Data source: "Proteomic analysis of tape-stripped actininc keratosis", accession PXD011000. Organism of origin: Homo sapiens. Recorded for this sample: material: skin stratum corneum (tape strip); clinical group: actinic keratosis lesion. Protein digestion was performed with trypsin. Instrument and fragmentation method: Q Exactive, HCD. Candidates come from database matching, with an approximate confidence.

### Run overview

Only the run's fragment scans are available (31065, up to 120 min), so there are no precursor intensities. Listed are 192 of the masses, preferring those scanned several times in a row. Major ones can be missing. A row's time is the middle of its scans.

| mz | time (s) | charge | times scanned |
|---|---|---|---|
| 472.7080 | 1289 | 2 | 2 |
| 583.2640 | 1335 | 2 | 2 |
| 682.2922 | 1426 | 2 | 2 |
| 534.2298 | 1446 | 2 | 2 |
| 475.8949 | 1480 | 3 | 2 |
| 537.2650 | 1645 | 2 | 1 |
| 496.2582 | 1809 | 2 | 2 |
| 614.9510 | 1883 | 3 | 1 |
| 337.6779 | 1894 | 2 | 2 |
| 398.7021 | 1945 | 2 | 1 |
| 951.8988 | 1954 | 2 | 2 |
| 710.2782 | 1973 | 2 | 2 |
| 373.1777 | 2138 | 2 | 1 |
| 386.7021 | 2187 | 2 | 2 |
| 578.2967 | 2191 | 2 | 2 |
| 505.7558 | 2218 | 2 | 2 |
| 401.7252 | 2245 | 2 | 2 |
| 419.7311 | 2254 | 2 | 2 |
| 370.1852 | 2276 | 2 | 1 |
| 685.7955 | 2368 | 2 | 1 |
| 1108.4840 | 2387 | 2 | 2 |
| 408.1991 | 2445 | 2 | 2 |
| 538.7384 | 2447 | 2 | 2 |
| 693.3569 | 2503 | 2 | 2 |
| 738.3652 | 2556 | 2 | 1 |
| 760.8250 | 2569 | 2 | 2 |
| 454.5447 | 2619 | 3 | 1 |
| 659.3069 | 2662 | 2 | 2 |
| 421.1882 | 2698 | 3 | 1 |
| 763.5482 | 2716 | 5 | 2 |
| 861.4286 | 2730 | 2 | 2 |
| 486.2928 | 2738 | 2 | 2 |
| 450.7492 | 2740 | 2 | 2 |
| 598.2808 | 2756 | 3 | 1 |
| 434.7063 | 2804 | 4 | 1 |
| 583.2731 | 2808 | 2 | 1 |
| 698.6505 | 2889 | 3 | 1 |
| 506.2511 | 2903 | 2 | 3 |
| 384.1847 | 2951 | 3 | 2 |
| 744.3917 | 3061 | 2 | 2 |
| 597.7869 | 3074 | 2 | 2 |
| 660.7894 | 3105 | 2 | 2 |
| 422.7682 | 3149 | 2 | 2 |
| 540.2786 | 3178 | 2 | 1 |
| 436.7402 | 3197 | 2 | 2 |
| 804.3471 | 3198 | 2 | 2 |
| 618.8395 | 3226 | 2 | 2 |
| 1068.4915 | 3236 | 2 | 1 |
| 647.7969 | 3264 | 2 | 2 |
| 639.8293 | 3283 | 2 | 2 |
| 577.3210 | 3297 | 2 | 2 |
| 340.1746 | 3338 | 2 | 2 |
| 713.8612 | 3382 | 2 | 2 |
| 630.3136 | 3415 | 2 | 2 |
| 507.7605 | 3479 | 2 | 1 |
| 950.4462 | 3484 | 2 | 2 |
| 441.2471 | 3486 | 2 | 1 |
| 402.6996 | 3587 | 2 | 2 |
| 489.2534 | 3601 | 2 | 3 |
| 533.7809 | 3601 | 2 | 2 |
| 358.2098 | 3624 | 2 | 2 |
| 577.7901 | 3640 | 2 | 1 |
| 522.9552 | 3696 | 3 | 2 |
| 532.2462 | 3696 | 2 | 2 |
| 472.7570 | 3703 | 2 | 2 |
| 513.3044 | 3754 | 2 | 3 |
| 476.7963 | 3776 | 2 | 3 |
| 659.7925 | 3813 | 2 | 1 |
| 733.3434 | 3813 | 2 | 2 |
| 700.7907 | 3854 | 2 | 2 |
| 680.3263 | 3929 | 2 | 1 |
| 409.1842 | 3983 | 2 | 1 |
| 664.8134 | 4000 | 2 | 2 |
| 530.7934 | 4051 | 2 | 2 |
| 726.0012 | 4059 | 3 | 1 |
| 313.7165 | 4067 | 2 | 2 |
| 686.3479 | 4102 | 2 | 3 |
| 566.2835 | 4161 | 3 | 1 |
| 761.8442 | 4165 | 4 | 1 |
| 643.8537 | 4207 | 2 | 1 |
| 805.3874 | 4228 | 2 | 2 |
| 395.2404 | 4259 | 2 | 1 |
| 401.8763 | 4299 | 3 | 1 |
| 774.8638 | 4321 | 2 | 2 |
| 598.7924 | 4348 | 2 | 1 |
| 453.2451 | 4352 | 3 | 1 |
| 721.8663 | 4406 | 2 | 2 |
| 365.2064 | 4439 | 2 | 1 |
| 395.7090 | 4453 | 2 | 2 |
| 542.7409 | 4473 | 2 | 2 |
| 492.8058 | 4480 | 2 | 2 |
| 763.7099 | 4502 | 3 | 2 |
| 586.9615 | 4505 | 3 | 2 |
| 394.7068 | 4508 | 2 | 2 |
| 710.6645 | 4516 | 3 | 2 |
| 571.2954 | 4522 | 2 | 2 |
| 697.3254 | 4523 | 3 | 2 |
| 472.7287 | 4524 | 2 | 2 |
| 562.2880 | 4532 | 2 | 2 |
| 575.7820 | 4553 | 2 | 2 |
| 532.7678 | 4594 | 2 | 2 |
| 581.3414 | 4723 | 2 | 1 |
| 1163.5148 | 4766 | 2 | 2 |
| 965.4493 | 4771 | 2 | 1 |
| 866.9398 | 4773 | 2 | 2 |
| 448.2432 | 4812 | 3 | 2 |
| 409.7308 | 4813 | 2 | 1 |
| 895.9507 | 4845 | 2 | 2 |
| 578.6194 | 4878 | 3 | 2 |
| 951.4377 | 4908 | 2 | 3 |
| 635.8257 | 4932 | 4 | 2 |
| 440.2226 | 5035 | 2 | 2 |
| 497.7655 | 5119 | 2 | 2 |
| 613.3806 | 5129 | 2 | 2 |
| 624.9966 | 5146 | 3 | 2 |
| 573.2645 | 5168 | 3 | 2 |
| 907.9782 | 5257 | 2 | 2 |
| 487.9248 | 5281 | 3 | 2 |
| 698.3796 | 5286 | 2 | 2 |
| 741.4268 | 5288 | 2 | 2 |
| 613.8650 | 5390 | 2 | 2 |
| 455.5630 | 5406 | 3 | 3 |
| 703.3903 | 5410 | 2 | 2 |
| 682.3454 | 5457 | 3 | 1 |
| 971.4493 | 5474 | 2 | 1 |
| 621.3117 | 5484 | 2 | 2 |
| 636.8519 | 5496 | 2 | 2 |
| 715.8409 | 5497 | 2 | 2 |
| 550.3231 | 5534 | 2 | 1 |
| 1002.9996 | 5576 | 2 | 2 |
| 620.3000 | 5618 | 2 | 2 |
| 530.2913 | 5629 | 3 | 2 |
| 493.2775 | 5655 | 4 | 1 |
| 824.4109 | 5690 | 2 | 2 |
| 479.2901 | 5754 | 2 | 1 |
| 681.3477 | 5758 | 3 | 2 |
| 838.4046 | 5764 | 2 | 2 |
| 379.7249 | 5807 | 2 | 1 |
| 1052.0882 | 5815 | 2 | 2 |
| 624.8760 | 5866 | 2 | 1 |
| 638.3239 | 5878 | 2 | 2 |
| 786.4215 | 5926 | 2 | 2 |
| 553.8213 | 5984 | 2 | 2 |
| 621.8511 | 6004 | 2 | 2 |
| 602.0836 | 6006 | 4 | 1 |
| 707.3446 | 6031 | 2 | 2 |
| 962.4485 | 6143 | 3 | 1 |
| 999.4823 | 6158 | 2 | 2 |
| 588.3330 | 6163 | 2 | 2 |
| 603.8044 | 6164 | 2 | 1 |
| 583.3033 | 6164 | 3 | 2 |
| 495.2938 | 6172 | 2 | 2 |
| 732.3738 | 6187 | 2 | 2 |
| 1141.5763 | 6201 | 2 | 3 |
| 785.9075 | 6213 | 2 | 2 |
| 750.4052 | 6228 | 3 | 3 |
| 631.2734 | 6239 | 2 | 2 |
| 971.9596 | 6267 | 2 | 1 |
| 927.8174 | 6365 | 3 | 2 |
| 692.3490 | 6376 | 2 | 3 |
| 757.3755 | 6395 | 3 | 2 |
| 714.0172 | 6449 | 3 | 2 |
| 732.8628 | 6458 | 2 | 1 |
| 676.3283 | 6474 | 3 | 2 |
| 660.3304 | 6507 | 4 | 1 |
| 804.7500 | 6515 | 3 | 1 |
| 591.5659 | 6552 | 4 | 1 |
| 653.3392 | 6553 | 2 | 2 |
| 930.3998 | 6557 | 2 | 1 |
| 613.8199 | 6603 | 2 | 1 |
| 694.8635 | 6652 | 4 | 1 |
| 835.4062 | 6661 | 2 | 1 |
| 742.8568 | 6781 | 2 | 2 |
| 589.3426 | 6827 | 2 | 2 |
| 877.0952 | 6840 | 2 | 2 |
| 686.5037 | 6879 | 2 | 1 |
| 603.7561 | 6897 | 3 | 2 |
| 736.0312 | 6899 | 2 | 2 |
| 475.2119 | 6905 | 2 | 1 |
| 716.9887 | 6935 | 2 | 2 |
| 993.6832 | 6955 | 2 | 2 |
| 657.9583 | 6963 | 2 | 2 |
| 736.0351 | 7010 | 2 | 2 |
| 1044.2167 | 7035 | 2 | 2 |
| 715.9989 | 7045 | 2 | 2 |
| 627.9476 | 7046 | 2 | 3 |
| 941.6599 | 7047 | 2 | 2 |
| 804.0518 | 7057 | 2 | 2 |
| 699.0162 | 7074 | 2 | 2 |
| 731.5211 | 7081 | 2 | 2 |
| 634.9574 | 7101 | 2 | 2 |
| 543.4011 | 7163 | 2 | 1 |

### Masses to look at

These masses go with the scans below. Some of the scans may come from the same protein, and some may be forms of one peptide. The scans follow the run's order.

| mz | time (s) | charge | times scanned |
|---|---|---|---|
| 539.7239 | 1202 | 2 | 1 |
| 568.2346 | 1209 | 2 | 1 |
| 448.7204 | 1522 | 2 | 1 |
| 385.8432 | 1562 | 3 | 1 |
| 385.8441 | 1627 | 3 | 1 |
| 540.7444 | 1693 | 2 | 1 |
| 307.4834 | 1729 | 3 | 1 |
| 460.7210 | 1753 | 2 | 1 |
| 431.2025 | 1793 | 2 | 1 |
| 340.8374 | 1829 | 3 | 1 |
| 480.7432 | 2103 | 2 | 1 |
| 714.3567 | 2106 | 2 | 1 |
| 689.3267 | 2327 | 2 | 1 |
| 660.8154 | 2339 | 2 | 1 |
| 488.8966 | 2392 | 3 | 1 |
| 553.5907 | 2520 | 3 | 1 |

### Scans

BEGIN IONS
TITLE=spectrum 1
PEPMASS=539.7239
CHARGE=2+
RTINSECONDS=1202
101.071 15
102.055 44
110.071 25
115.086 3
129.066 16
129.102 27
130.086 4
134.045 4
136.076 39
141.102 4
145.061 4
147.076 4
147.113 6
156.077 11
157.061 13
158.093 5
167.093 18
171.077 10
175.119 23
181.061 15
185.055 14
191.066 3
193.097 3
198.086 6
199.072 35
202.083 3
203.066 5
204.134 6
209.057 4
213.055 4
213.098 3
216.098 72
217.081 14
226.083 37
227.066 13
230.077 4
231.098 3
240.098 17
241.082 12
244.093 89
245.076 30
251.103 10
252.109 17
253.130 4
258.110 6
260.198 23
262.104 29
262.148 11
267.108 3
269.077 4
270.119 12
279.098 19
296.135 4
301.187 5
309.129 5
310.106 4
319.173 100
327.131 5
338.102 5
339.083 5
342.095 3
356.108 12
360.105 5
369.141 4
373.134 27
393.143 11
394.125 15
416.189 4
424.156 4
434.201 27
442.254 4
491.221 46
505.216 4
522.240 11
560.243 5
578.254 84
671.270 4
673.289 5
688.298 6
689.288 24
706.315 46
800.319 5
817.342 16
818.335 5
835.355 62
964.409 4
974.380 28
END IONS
Sequences that fit: {"NEEQSGDGSR": "99%"}
Protein: Filaggrin (FLG, P20930)
Peak assignments:
101.071	imm Q
102.055	imm E
145.061	internal SG
158.093	y(1)-NH3+
175.119	y(1)+
216.098	a(2)+
226.083	b(2)-H2O+
227.066	b(2)-NH3+
230.077	internal GDG
240.098	internal EQ-H2O
244.093	b(2)+
258.110	internal EQ
262.148	y(2)+
319.173	y(3)+
356.108	b(3)-NH3+
373.134	b(3)+
416.189	y(4)-H2O+
434.201	y(4)+
491.221	y(5)+
560.243	y(6)-H2O+
578.254	y(6)+
688.298	y(7)-H2O+
689.288	y(7)-NH3+
706.315	y(7)+
817.342	y(8)-H2O+
818.335	y(8)-NH3+
835.355	y(8)+

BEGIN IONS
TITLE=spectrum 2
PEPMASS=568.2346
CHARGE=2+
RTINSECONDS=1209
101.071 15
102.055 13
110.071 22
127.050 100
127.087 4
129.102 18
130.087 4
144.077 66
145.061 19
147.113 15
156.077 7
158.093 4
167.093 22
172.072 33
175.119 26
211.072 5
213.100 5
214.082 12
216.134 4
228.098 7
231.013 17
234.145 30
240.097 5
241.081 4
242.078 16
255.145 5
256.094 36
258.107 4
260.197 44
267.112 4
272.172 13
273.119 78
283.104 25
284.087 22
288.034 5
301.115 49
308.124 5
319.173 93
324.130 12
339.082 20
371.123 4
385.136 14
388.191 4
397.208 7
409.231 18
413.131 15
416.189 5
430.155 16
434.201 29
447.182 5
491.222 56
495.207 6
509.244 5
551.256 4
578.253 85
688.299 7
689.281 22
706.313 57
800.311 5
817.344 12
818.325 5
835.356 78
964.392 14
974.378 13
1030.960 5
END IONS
Against scan 1, this peptide measures about 57.02 Da heavier. Shared peaks include that scan's y(1)+, y(3)+, y(4)+, y(5)+, y(6)+, y(7)+ and y(8)+. Moved by the same mass: that scan's b(2)+ to 301.115, b(3)+ to 430.155.
Sequences that fit: {"[Carbamidomethyl]-NEEQSGDGSR": "85%", "something unlisted": "15%"}
Protein: Filaggrin (FLG, P20930)
Peak assignments:
101.071	imm Q
102.055	imm E
127.050	internal SG-H2O
144.077	a(1)+
145.061	internal SG
158.093	y(1)-NH3+
172.072	b(1)+
175.119	y(1)+
240.097	internal EQ-H2O
258.107	internal EQ
273.119	a(2)+
283.104	b(2)-H2O+
284.087	b(2)-NH3+
301.115	b(2)+
319.173	y(3)+
413.131	b(3)-NH3+
416.189	y(4)-H2O+
430.155	b(3)+
434.201	y(4)+
491.222	y(5)+
578.253	y(6)+
688.299	y(7)-H2O+
689.281	y(7)-NH3+
706.313	y(7)+
817.344	y(8)-H2O+
818.325	y(8)-NH3+
835.356	y(8)+
964.392	y(9)+

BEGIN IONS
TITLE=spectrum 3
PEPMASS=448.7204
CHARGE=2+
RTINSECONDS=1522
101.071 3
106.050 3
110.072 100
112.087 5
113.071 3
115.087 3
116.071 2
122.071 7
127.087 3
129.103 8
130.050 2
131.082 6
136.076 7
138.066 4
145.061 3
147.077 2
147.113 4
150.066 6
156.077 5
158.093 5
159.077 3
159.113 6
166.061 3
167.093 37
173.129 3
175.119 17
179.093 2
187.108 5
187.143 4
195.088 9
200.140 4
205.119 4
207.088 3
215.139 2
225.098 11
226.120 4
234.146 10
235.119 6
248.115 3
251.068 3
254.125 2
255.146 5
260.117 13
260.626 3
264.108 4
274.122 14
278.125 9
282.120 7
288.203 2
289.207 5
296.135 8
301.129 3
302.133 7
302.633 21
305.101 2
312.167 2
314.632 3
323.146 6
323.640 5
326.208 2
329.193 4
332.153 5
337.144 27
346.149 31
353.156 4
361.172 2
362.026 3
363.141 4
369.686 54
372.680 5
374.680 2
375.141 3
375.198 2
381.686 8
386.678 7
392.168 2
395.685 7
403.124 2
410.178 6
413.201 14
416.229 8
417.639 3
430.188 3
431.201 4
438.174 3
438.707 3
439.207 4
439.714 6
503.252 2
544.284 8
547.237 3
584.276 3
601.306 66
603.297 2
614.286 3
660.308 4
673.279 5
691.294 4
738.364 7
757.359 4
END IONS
Sequences that fit: {"ASHGQSGPR": "99%"}
Protein: Filaggrin (FLG, P20930)
Peak assignments:
101.071	imm Q
110.072	imm H
112.087	imm R-NH3
131.082	a(2)+
145.061	internal SG
158.093	y(1)-NH3+
159.077	b(2)+
167.093	internal HG-CO
175.119	y(1)+
195.088	internal HG
207.088	internal SH-H2O
225.098	internal SH
255.146	y(2)-NH3+
264.108	internal SHG-H2O
278.125	b(3)-H2O+
282.120	internal SHG
296.135	b(3)+
312.167	y(3)-NH3+
323.146	internal HGQ
329.193	y(3)+
353.156	b(4)+
361.172	y(7)-NH3++
369.686	y(7)++
410.178	internal SHGQ
413.201	y(8)++
416.229	y(4)+
439.714	precursor-H2O++
544.284	y(5)+
584.276	y(6)-NH3+
601.306	y(6)+
738.364	y(7)+

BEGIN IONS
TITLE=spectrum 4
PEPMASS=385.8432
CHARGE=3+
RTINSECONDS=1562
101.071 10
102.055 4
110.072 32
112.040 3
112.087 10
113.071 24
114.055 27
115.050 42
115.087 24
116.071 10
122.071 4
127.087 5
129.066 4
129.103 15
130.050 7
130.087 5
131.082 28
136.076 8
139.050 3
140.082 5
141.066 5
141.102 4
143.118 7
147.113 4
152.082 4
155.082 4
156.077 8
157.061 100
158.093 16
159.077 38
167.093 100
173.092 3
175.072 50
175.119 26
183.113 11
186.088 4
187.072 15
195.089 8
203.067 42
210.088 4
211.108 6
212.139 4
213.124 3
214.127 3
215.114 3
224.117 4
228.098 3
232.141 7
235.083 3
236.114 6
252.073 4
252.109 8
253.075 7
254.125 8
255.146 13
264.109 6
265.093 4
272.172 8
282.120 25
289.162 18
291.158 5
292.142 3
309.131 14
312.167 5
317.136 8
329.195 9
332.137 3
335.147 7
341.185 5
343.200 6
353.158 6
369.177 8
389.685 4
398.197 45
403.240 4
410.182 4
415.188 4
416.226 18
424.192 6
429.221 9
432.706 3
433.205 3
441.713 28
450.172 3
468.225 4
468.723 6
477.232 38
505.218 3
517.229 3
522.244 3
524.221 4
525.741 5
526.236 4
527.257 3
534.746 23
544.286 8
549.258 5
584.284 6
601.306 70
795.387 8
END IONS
Compared with scan 3, this peptide measures about 259.08 Da heavier. Shared peaks include that scan's y(1)+, y(3)+, y(4)+, y(5)+ and y(6)+.
Sequences that fit: {"SDASH[Carbamidomethyl]GQSGPR": "90%"}
Protein: Filaggrin (FLG, P20930)
Peak assignments:
101.071	imm Q
110.072	imm H
112.087	imm R-NH3
158.093	y(1)-NH3+
175.072	a(2)+
175.119	y(1)+
203.067	b(2)+
255.146	y(2)-NH3+
272.172	y(2)+
312.167	y(3)-NH3+
329.195	y(3)+
335.147	internal ASH[Carbamidomethyl]-H2O
353.158	internal ASH[Carbamidomethyl]
389.685	y(7)-NH3++
398.197	y(7)++
410.182	internal ASH[Carbamidomethyl]G
416.226	y(4)+
432.706	y(8)-H2O++
441.713	y(8)++
468.225	y(9)-H2O++
468.723	y(9)-NH3++
477.232	y(9)++
525.741	y(10)-H2O++
526.236	y(10)-NH3++
527.257	y(5)-NH3+
534.746	y(10)++
544.286	y(5)+
584.284	y(6)-NH3+
601.306	y(6)+
795.387	y(7)+

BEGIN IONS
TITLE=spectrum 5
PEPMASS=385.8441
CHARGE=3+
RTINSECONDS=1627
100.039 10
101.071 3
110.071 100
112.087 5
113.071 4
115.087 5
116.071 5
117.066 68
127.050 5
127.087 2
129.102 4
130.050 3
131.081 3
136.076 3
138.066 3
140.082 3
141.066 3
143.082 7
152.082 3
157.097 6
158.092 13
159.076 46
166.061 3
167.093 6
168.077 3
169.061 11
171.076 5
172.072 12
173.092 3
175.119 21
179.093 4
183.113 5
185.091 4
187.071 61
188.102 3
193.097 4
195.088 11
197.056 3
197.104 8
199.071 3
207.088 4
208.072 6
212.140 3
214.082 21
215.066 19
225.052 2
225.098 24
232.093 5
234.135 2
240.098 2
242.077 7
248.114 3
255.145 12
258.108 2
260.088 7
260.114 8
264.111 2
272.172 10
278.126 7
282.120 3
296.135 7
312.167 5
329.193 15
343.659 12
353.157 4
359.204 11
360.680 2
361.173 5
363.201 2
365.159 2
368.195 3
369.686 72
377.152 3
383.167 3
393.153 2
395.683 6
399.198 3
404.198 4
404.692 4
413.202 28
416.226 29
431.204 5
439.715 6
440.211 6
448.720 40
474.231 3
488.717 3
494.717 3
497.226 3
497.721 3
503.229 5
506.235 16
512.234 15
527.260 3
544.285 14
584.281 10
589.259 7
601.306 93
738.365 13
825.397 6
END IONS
Same precursor as scan 4. A modification may sit on another residue here, which would move the fragments between the two sites. Shared peaks include scan 4's y(1)+, y(2)+, y(3)+, y(4)+, y(5)+ and y(6)+.
Sequences that fit: {"[Carbamidomethyl]-SDASHGQSGPR": "90%"}
Protein: Filaggrin (FLG, P20930)
Peak assignments:
101.071	imm Q
110.071	imm H
112.087	imm R-NH3
117.066	a(1)+
131.081	internal AS-CO
141.066	internal AS-H2O
158.092	y(1)-NH3+
159.076	internal AS
167.093	internal HG-CO
175.119	y(1)+
187.071	internal DA
195.088	internal HG
197.104	internal SH-CO
207.088	internal SH-H2O
225.098	internal SH
232.093	a(2)+
242.077	b(2)-H2O+
255.145	y(2)-NH3+
260.088	b(2)+
264.111	internal SHG-H2O
272.172	y(2)+
278.126	internal ASH-H2O
282.120	internal SHG
296.135	internal ASH
312.167	y(3)-NH3+
329.193	y(3)+
353.157	internal ASHG
360.680	y(7)-H2O++
361.173	y(7)-NH3++
369.686	y(7)++
399.198	y(4)-NH3+
404.198	y(8)-H2O++
404.692	y(8)-NH3++
413.202	y(8)++
416.226	y(4)+
439.715	y(9)-H2O++
440.211	y(9)-NH3++
448.720	y(9)++
497.226	y(10)-H2O++
497.721	y(10)-NH3++
506.235	y(10)++
527.260	y(5)-NH3+
544.285	y(5)+
584.281	y(6)-NH3+
601.306	y(6)+
738.365	y(7)+
825.397	y(8)+

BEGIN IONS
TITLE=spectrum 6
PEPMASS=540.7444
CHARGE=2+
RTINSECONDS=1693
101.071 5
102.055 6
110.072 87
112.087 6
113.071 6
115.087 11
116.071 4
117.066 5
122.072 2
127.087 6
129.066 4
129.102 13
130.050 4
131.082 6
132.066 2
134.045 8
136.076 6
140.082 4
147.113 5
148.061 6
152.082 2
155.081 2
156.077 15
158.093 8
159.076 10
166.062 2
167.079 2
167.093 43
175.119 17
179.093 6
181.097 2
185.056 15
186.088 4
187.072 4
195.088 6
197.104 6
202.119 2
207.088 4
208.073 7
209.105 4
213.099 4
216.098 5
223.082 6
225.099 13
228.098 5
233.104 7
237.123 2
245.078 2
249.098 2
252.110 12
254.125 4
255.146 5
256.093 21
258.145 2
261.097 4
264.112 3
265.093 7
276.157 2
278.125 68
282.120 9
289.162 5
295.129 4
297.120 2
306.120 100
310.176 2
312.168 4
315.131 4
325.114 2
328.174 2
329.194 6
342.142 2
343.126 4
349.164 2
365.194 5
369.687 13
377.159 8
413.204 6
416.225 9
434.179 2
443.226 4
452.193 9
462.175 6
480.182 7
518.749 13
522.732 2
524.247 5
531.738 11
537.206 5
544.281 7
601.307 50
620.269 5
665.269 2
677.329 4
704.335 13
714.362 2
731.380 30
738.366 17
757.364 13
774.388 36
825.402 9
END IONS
Against scan 4, this peptide measures about 75.03 Da lighter. The peaks in common include scan 4's y(1)+, y(3)+, y(4)+, y(5)+ and y(6)+.
Sequences that fit: {"SD[Dehydrated]ASHGQSGPR": "55%", "S[Dehydrated]DASHGQSGPR": "35%"}
Protein: Filaggrin (FLG, P20930)
Peak assignments (best match):
101.071	imm Q
110.072	imm H
112.087	imm R-NH3
158.093	y(1)-NH3+
175.119	y(1)+
185.056	b(2)+
228.098	a(3)+
255.146	y(2)-NH3+
256.093	b(3)+
282.120	internal SHG
312.168	y(3)-NH3+
315.131	a(4)+
325.114	b(4)-H2O+
329.194	y(3)+
343.126	b(4)+
369.687	y(7)++
413.204	y(8)++
416.225	y(4)+
452.193	a(5)+
462.175	b(5)-H2O+
480.182	b(5)+
531.738	precursor-H2O++
537.206	b(6)+
544.281	y(5)+
601.307	y(6)+
665.269	b(7)+
738.366	y(7)+
825.402	y(8)+

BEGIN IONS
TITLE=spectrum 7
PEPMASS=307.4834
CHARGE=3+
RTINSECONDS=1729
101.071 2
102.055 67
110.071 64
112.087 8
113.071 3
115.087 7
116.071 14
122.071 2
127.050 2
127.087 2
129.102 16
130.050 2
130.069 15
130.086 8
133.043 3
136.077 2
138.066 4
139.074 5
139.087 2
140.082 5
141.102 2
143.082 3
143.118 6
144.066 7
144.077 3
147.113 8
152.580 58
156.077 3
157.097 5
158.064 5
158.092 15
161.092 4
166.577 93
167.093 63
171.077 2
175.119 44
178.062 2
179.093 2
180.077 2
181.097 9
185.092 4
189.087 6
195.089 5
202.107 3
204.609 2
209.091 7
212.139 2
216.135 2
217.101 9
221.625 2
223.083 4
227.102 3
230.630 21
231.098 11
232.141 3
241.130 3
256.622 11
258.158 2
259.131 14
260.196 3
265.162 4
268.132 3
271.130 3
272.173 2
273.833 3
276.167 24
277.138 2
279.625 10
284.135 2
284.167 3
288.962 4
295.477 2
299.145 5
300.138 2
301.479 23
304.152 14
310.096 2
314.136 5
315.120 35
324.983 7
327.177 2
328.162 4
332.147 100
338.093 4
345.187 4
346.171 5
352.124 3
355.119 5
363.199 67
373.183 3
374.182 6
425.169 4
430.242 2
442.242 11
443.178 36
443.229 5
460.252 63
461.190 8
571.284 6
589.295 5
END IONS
Sequences that fit: {"[Carbamidomethyl]-HHEPSTR": "65%", "something unlisted": "35%"}
Protein: Filaggrin (FLG, P20930), if the peptide is right
Peak assignments:
102.055	imm E
110.071	imm H
112.087	imm R-NH3
157.097	internal PS-CO
158.092	y(1)-NH3+
161.092	internal ST-CO
166.577	b(2)++
167.093	a(1)+
171.077	internal ST-H2O
175.119	y(1)+
185.092	internal PS
189.087	internal ST
195.089	b(1)+
209.091	internal EP-H2O
221.625	y(4)-H2O++
227.102	internal EP
230.630	y(4)++
231.098	b(3)++
258.158	y(2)-H2O+
276.167	y(2)+
279.625	b(4)++
301.479	precursor-H2O+++
304.152	a(2)+
314.136	b(2)-H2O+
332.147	b(2)+
345.187	y(3)-H2O+
346.171	y(3)-NH3+
363.199	y(3)+
442.242	y(4)-H2O+
443.178	b(3)-H2O+
443.229	y(4)-NH3+
460.252	y(4)+
461.190	b(3)+
571.284	y(5)-H2O+
589.295	y(5)+

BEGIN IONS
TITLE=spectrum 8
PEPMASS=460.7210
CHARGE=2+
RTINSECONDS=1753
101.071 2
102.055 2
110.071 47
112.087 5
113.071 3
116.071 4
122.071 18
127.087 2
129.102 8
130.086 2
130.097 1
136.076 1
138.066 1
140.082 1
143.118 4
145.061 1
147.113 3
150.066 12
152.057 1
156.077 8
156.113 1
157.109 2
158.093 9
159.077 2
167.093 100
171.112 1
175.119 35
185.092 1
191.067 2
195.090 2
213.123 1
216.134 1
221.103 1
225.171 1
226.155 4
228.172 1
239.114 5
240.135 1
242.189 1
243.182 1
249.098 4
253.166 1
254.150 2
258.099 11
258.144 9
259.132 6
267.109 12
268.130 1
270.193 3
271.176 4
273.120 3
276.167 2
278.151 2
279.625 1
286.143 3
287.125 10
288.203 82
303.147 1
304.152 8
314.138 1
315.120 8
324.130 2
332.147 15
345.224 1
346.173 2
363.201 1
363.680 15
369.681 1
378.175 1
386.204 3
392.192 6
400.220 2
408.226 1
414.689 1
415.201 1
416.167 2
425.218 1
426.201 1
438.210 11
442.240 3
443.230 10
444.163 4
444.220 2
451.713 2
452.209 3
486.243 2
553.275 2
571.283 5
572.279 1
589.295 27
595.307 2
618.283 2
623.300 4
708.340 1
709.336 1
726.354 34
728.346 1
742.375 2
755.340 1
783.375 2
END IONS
Sequences that fit: {"[Carbamidomethyl]-HHEPSTR": "60%", "H[Carbamidomethyl]HEPSTR": "25%"}
Protein: Filaggrin (FLG, P20930)
Peak assignments (best match):
102.055	imm E
110.071	imm H
112.087	imm R-NH3
157.109	y(1)-H2O+
158.093	y(1)-NH3+
167.093	a(1)+
175.119	y(1)+
185.092	internal PS
195.090	b(1)+
239.114	internal HE-CO
249.098	internal HE-H2O
267.109	internal HE
276.167	y(2)+
279.625	b(4)++
286.143	y(5)-H2O++
304.152	a(2)+
314.138	b(2)-H2O+
332.147	b(2)+
346.173	y(3)-NH3+
363.201	y(3)+
363.680	y(6)++
442.240	y(4)-H2O+
443.230	y(4)-NH3+
451.713	precursor-H2O++
452.209	precursor-NH3++
571.283	y(5)-H2O+
589.295	y(5)+
708.340	y(6)-H2O+
726.354	y(6)+

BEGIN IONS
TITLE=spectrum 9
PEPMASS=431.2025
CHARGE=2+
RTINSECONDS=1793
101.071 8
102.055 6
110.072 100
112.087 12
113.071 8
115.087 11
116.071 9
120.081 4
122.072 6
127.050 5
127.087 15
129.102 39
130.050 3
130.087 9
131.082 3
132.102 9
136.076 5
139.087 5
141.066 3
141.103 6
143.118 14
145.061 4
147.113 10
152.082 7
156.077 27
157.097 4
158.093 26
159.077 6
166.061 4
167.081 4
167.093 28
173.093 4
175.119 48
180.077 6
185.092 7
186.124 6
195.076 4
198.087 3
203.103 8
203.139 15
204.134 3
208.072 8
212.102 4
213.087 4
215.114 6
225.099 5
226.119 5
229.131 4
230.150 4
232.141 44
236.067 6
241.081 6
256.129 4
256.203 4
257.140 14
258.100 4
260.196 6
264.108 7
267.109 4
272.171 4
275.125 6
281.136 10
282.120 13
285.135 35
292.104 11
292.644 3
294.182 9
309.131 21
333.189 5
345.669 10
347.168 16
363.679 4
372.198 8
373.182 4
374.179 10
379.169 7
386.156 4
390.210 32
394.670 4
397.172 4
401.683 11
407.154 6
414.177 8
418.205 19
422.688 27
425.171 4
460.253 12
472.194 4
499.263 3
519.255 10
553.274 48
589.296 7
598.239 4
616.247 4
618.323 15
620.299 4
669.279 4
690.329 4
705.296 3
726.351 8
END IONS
Sequences that fit: {"[Carbamidomethyl]-NHYGSAR": "80%", "NH[Carbamidomethyl]YGSAR": "10%"}
Protein: Filaggrin (FLG, P20930)
Peak assignments (best match):
110.072	imm H
112.087	imm R-NH3
136.076	imm Y
158.093	y(1)-NH3+
175.119	y(1)+
229.131	y(2)-NH3+
281.136	a(2)+
292.104	b(2)-NH3+
309.131	b(2)+
333.189	y(3)+
345.669	y(6)++
372.198	y(4)-H2O+
373.182	y(4)-NH3+
390.210	y(4)+
422.688	precursor-NH3++
472.194	b(3)+
553.274	y(5)+
598.239	b(5)-H2O+
616.247	b(5)+
669.279	b(6)-H2O+
690.329	y(6)+

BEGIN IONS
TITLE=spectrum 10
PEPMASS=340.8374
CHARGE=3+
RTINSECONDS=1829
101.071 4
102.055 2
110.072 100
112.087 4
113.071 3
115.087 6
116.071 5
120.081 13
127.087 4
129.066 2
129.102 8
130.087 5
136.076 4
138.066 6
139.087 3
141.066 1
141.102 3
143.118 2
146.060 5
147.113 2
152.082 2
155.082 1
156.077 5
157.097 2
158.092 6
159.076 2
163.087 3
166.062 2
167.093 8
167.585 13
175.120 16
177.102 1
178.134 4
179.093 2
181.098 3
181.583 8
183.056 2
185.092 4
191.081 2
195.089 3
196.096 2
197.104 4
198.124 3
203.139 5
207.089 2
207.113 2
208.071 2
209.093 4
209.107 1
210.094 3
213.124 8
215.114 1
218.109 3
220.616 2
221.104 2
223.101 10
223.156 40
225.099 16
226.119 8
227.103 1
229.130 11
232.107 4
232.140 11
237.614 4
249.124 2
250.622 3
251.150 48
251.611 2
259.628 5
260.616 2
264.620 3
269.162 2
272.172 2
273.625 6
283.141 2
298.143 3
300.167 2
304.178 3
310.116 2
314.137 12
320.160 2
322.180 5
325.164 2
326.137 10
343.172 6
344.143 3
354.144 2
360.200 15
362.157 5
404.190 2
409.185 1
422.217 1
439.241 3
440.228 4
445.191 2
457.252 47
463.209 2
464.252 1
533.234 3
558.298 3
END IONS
Sequences that fit: {"HSHTTPQGR": "99%"}
Protein: Filaggrin (FLG, P20930)
Peak assignments:
101.071	imm Q
110.072	imm H
112.087	imm R-NH3
158.092	y(1)-NH3+
175.120	y(1)+
181.583	b(3)++
197.104	a(2)+
198.124	internal PQ-CO
207.089	b(2)-H2O+
215.114	y(2)-NH3+
220.616	y(4)-NH3++
223.101	b(4)-H2O++
225.099	b(2)+
226.119	internal PQ
229.130	y(4)++
232.107	b(4)++
232.140	y(2)+
273.625	b(5)-H2O++
283.141	internal PQG
343.172	y(3)-NH3+
344.143	b(3)-H2O+
360.200	y(3)+
362.157	b(3)+
439.241	y(4)-H2O+
440.228	y(4)-NH3+
445.191	b(4)-H2O+
457.252	y(4)+
463.209	b(4)+
558.298	y(5)+

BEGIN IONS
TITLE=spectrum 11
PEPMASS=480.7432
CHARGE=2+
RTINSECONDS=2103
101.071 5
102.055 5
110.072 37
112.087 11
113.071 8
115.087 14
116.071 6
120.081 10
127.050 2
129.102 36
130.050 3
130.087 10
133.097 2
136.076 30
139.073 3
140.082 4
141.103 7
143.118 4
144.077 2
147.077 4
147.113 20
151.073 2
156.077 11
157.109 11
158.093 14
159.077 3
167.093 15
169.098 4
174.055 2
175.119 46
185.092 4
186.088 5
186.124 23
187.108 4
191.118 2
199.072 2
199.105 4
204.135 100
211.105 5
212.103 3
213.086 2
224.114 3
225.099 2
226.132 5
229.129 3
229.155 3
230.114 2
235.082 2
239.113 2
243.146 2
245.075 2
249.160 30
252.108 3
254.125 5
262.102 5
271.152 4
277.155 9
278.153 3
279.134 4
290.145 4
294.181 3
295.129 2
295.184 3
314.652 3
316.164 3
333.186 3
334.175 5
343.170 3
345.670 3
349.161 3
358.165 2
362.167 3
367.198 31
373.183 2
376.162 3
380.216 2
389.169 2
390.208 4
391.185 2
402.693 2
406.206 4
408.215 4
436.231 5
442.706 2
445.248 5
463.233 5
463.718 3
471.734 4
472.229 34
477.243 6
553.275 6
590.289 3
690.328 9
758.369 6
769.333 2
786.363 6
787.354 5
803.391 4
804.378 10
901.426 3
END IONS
Sequences that fit: {"RNHYGSAR": "99%"}
Protein: Filaggrin (FLG, P20930)
Peak assignments:
110.072	imm H
112.087	imm R-NH3
136.076	imm Y
157.109	y(1)-H2O+
158.093	y(1)-NH3+
175.119	y(1)+
229.129	y(2)-NH3+
254.125	b(2)-NH3+
271.152	b(2)+
314.652	b(5)++
316.164	y(3)-NH3+
333.186	y(3)+
345.670	y(6)++
349.161	b(6)-H2O++
358.165	b(6)++
373.183	y(4)-NH3+
380.216	a(3)+
390.208	y(4)+
391.185	b(3)-NH3+
402.693	y(7)++
408.215	b(3)+
471.734	precursor-H2O++
472.229	precursor-NH3++
553.275	y(5)+
690.328	y(6)+
758.369	a(7)+
769.333	b(7)-NH3+
786.363	b(7)+
787.354	y(7)-NH3+
804.378	y(7)+

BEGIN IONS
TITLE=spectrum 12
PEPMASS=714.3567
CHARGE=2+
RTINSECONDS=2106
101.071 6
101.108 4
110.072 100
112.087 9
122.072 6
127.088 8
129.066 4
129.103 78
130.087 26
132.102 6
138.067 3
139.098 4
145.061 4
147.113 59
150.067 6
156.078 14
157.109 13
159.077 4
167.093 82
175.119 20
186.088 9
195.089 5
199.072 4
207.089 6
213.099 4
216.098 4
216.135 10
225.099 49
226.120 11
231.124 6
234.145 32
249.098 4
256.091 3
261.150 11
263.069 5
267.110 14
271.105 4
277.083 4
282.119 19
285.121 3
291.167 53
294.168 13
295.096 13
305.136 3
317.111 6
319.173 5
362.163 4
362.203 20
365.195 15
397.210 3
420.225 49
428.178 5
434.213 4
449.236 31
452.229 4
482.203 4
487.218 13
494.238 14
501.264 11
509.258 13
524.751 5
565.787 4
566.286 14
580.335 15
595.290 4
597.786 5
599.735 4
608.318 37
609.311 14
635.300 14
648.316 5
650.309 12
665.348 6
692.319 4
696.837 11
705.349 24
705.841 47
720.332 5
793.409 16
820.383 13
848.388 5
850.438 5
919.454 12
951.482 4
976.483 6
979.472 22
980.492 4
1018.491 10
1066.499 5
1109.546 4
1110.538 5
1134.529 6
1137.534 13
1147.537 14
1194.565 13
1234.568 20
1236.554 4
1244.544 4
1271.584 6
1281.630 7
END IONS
Sequences that fit: {"RHSQVGQGESAGSK": "99%"}
Protein: Filaggrin (FLG, P20930)
Peak assignments:
101.071	imm Q
101.108	imm K
110.072	imm H
112.087	imm R-NH3
129.066	internal AG
129.103	y(1)-H2O+
130.087	y(1)-NH3+
145.061	internal GS
147.113	y(1)+
159.077	internal SA
186.088	internal GQ
207.089	internal HS-H2O
216.098	internal SQ
216.135	y(2)-H2O+
225.099	internal HS
234.145	y(2)+
291.167	y(3)+
294.168	b(2)+
362.203	y(4)+
397.210	b(7)++
449.236	y(5)+
452.229	internal HSQV
509.258	b(4)+
524.751	b(10)-H2O++
580.335	a(5)+
597.786	b(12)++
608.318	b(5)+
635.300	y(7)+
648.316	b(6)-NH3+
665.348	b(6)+
705.349	precursor-H2O++
705.841	precursor-NH3++
793.409	b(7)+
820.383	y(9)+
850.438	b(8)+
919.454	y(10)+
951.482	a(9)+
979.472	b(9)+
1066.499	b(10)+
1109.546	a(11)+
1134.529	y(12)+
1137.534	b(11)+
1194.565	b(12)+
1271.584	y(13)+

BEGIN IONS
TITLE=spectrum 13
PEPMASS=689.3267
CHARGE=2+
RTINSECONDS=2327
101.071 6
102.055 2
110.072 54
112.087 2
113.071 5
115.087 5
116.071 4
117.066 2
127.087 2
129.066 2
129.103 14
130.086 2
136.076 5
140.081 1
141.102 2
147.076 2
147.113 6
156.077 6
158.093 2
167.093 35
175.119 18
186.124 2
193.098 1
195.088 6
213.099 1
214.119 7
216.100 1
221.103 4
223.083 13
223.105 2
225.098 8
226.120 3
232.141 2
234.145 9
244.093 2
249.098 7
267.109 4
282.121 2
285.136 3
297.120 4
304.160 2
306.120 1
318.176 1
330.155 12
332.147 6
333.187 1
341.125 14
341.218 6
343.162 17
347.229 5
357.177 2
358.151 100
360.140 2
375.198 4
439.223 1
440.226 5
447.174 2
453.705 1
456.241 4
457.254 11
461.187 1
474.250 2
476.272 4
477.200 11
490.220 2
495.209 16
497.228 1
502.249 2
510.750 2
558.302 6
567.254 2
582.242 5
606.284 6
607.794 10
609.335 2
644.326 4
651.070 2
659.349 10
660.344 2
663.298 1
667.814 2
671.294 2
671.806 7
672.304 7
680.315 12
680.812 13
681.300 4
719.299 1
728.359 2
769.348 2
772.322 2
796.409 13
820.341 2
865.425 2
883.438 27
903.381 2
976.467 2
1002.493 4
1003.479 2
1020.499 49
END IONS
Compared with scan 10, the neutral mass is about 357.15 Da heavier. Shared peaks include scan 10's y(1)+, y(2)+, y(4)+ and y(5)+. Moved by the same mass: scan 10's b(2)+ to 582.242 (b(5)+ here), b(3)+ to 719.299 (b(6)+ here), b(4)+ to 820.341 (b(7)+ here).
Sequences that fit: {"GYHHSHTTPQGR": "99%"}
Protein: Filaggrin (FLG, P20930)
Peak assignments:
101.071	imm Q
110.072	imm H
112.087	imm R-NH3
136.076	imm Y
158.093	y(1)-NH3+
175.119	y(1)+
193.098	a(2)+
225.098	internal HS
226.120	internal PQ
232.141	y(2)+
330.155	a(3)+
358.151	b(3)+
440.226	y(4)-NH3+
457.254	y(4)+
477.200	b(4)-H2O+
495.209	b(4)+
510.750	y(9)++
558.302	y(5)+
582.242	b(5)+
659.349	y(6)+
680.315	precursor-H2O++
680.812	precursor-NH3++
719.299	b(6)+
796.409	y(7)+
820.341	b(7)+
865.425	y(8)-H2O+
883.438	y(8)+
903.381	b(8)-H2O+
1002.493	y(9)-H2O+
1003.479	y(9)-NH3+
1020.499	y(9)+

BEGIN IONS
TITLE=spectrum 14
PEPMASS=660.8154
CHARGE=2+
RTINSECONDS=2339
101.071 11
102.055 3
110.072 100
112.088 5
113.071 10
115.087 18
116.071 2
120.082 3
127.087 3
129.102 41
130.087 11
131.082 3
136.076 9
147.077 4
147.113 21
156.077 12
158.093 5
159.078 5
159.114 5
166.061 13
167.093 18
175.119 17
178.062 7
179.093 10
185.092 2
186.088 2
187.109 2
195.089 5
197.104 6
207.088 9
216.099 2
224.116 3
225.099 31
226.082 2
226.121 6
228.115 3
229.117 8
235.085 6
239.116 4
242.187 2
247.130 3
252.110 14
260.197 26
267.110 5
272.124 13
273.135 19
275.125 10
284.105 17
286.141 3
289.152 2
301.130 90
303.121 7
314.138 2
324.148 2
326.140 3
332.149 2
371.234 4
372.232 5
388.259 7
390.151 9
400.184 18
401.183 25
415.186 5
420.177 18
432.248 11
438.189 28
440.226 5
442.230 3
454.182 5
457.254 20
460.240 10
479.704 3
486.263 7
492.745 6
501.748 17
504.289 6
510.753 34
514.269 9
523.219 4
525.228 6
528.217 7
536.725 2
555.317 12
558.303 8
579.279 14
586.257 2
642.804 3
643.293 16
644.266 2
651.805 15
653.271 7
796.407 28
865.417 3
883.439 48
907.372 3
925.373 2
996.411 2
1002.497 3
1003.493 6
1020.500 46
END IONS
Compared with scan 13, the neutral mass is about 57.02 Da lighter. Shared peaks include that scan's y(1)+, y(4)+, y(5)+, y(7)+, y(8)+, y(9)+ and y(9)++. Shifted by that mass: scan 13's b(3)+ to 301.130 (b(2)+ here), b(4)+ to 438.189 (b(3)+ here).
Sequences that fit: {"YHHSHTTPQGR": "99%"}
Protein: Filaggrin (FLG, P20930)
Peak assignments:
101.071	imm Q
110.072	imm H
112.088	imm R-NH3
136.076	imm Y
158.093	y(1)-NH3+
175.119	y(1)+
186.088	internal QG
197.104	internal HS-CO
207.088	internal HS-H2O
225.099	internal HS
226.121	internal PQ
239.116	internal HT
247.130	internal HH-CO
273.135	a(2)+
275.125	internal HH
301.130	b(2)+
420.177	b(3)-H2O+
438.189	b(3)+
440.226	y(4)-NH3+
457.254	y(4)+
501.748	y(9)-H2O++
510.753	y(9)++
558.303	y(5)+
579.279	y(10)++
644.266	b(5)-H2O+
651.805	precursor-H2O++
796.407	y(7)+
883.439	y(8)+
1002.497	y(9)-H2O+
1020.500	y(9)+

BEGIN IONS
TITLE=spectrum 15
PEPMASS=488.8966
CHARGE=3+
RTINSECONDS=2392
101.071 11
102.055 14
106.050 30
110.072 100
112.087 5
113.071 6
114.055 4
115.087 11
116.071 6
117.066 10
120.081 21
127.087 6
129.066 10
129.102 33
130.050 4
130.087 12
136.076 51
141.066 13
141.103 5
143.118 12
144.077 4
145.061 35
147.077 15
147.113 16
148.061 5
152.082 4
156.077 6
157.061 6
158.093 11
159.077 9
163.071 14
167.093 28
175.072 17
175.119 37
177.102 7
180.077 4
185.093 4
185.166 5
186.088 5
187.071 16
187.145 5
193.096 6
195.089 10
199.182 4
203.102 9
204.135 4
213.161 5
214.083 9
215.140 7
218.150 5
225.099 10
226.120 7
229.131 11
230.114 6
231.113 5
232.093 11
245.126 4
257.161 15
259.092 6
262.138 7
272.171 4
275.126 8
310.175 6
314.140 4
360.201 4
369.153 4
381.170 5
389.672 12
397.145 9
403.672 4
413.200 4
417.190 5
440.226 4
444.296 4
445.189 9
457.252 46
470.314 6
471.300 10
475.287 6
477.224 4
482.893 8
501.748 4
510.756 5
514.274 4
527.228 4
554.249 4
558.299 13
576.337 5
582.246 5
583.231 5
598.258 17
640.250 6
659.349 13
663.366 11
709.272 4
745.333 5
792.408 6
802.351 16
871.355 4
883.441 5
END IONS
Compared with scan 13, the neutral mass is about 87.03 Da heavier. Recurring here: that scan's y(1)+, y(4)+, y(5)+, y(6)+, y(8)+ and y(9)++. Moved by the same mass: scan 13's b(3)+ to 445.189 (b(4)+ here), b(4)+ to 582.246 (b(5)+ here).
Sequences that fit: {"SGYHHSHTTPQGR": "99%"}
Protein: Filaggrin (FLG, P20930)
Peak assignments:
101.071	imm Q
110.072	imm H
112.087	imm R-NH3
117.066	a(2)+
136.076	imm Y
145.061	b(2)+
158.093	y(1)-NH3+
175.119	y(1)+
229.131	y(4)++
360.201	y(3)+
403.672	b(7)++
417.190	a(4)+
440.226	y(4)-NH3+
445.189	b(4)+
457.252	y(4)+
482.893	precursor-H2O+++
501.748	y(9)-H2O++
510.756	y(9)++
554.249	a(5)+
558.299	y(5)+
582.246	b(5)+
659.349	y(6)+
883.441	y(8)+

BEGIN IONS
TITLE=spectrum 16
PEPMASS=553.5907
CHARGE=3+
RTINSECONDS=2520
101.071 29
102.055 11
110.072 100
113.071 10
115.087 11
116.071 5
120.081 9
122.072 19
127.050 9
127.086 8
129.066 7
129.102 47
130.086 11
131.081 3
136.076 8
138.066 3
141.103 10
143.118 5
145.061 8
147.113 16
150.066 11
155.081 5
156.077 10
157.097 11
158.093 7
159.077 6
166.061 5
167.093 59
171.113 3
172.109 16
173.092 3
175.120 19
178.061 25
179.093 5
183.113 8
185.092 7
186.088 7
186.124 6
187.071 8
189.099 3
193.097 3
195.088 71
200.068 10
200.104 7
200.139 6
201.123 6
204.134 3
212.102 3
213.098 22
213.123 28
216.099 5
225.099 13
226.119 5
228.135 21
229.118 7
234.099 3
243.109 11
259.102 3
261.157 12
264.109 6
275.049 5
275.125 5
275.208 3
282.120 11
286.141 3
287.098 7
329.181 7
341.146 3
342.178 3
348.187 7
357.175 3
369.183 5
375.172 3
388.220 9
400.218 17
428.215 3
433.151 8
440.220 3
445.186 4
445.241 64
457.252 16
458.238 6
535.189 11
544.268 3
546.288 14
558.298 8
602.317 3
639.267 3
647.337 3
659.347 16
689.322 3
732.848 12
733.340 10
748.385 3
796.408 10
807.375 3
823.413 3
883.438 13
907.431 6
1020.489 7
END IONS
Against scan 15, this peptide measures about 194.08 Da heavier. Recurring here: scan 15's y(1)+, y(4)+, y(5)+, y(6)+ and y(8)+. Moved by the same mass: scan 15's b(4)+ to 639.267 (b(6)+ here).
Sequences that fit: {"GHSGYHHSHTTPQGR": "99%"}
Protein: Filaggrin (FLG, P20930)
Peak assignments:
101.071	imm Q
110.072	imm H
136.076	imm Y
158.093	y(1)-NH3+
167.093	a(2)+
175.120	y(1)+
195.088	b(2)+
264.109	b(3)-H2O+
282.120	b(3)+
428.215	internal TTPQ
440.220	y(4)-NH3+
445.186	internal HSGY
457.252	y(4)+
558.298	y(5)+
639.267	b(6)+
659.347	y(6)+
689.322	y(12)++
732.848	y(13)++
796.408	y(7)+
883.438	y(8)+
1020.489	y(9)+

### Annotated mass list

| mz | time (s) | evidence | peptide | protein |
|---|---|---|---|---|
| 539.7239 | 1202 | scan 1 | NEEQSGDGSR | FLG |
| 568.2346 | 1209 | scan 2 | [Carbamidomethyl]-NEEQSGDGSR | FLG |
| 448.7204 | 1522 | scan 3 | ASHGQSGPR | FLG |
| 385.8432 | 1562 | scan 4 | SDASH[Carbamidomethyl]GQSGPR | FLG |
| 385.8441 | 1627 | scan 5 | [Carbamidomethyl]-SDASHGQSGPR | FLG |
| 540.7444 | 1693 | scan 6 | SD[Dehydrated]ASHGQSGPR (site uncertain) | FLG |
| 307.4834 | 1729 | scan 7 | [Carbamidomethyl]-HHEPSTR (uncertain) | FLG, if the peptide is right |
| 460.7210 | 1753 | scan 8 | [Carbamidomethyl]-HHEPSTR (site uncertain) | FLG |
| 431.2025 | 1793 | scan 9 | [Carbamidomethyl]-NHYGSAR (site uncertain) | FLG |
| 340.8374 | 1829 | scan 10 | HSHTTPQGR | FLG |
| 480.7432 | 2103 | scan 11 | RNHYGSAR | FLG |
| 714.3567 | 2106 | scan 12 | RHSQVGQGESAGSK | FLG |
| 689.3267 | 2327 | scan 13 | GYHHSHTTPQGR | FLG |
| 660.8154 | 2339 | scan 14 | YHHSHTTPQGR | FLG |
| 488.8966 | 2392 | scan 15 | SGYHHSHTTPQGR | FLG |
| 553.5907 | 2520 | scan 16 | GHSGYHHSHTTPQGR | FLG |

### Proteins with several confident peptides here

- Scans 1, 2, 3, 4, 5, 6, 8, 9, 10, 11, 12, 13, 14, 15 and 16: 12 peptides of Filaggrin (FLG, P20930). These scans cover residues 1513-1538, 1546-1555, 1561-1567, 1572-1585 and 1616-1623 of its 4061 residues. Scan 7 may belong here too.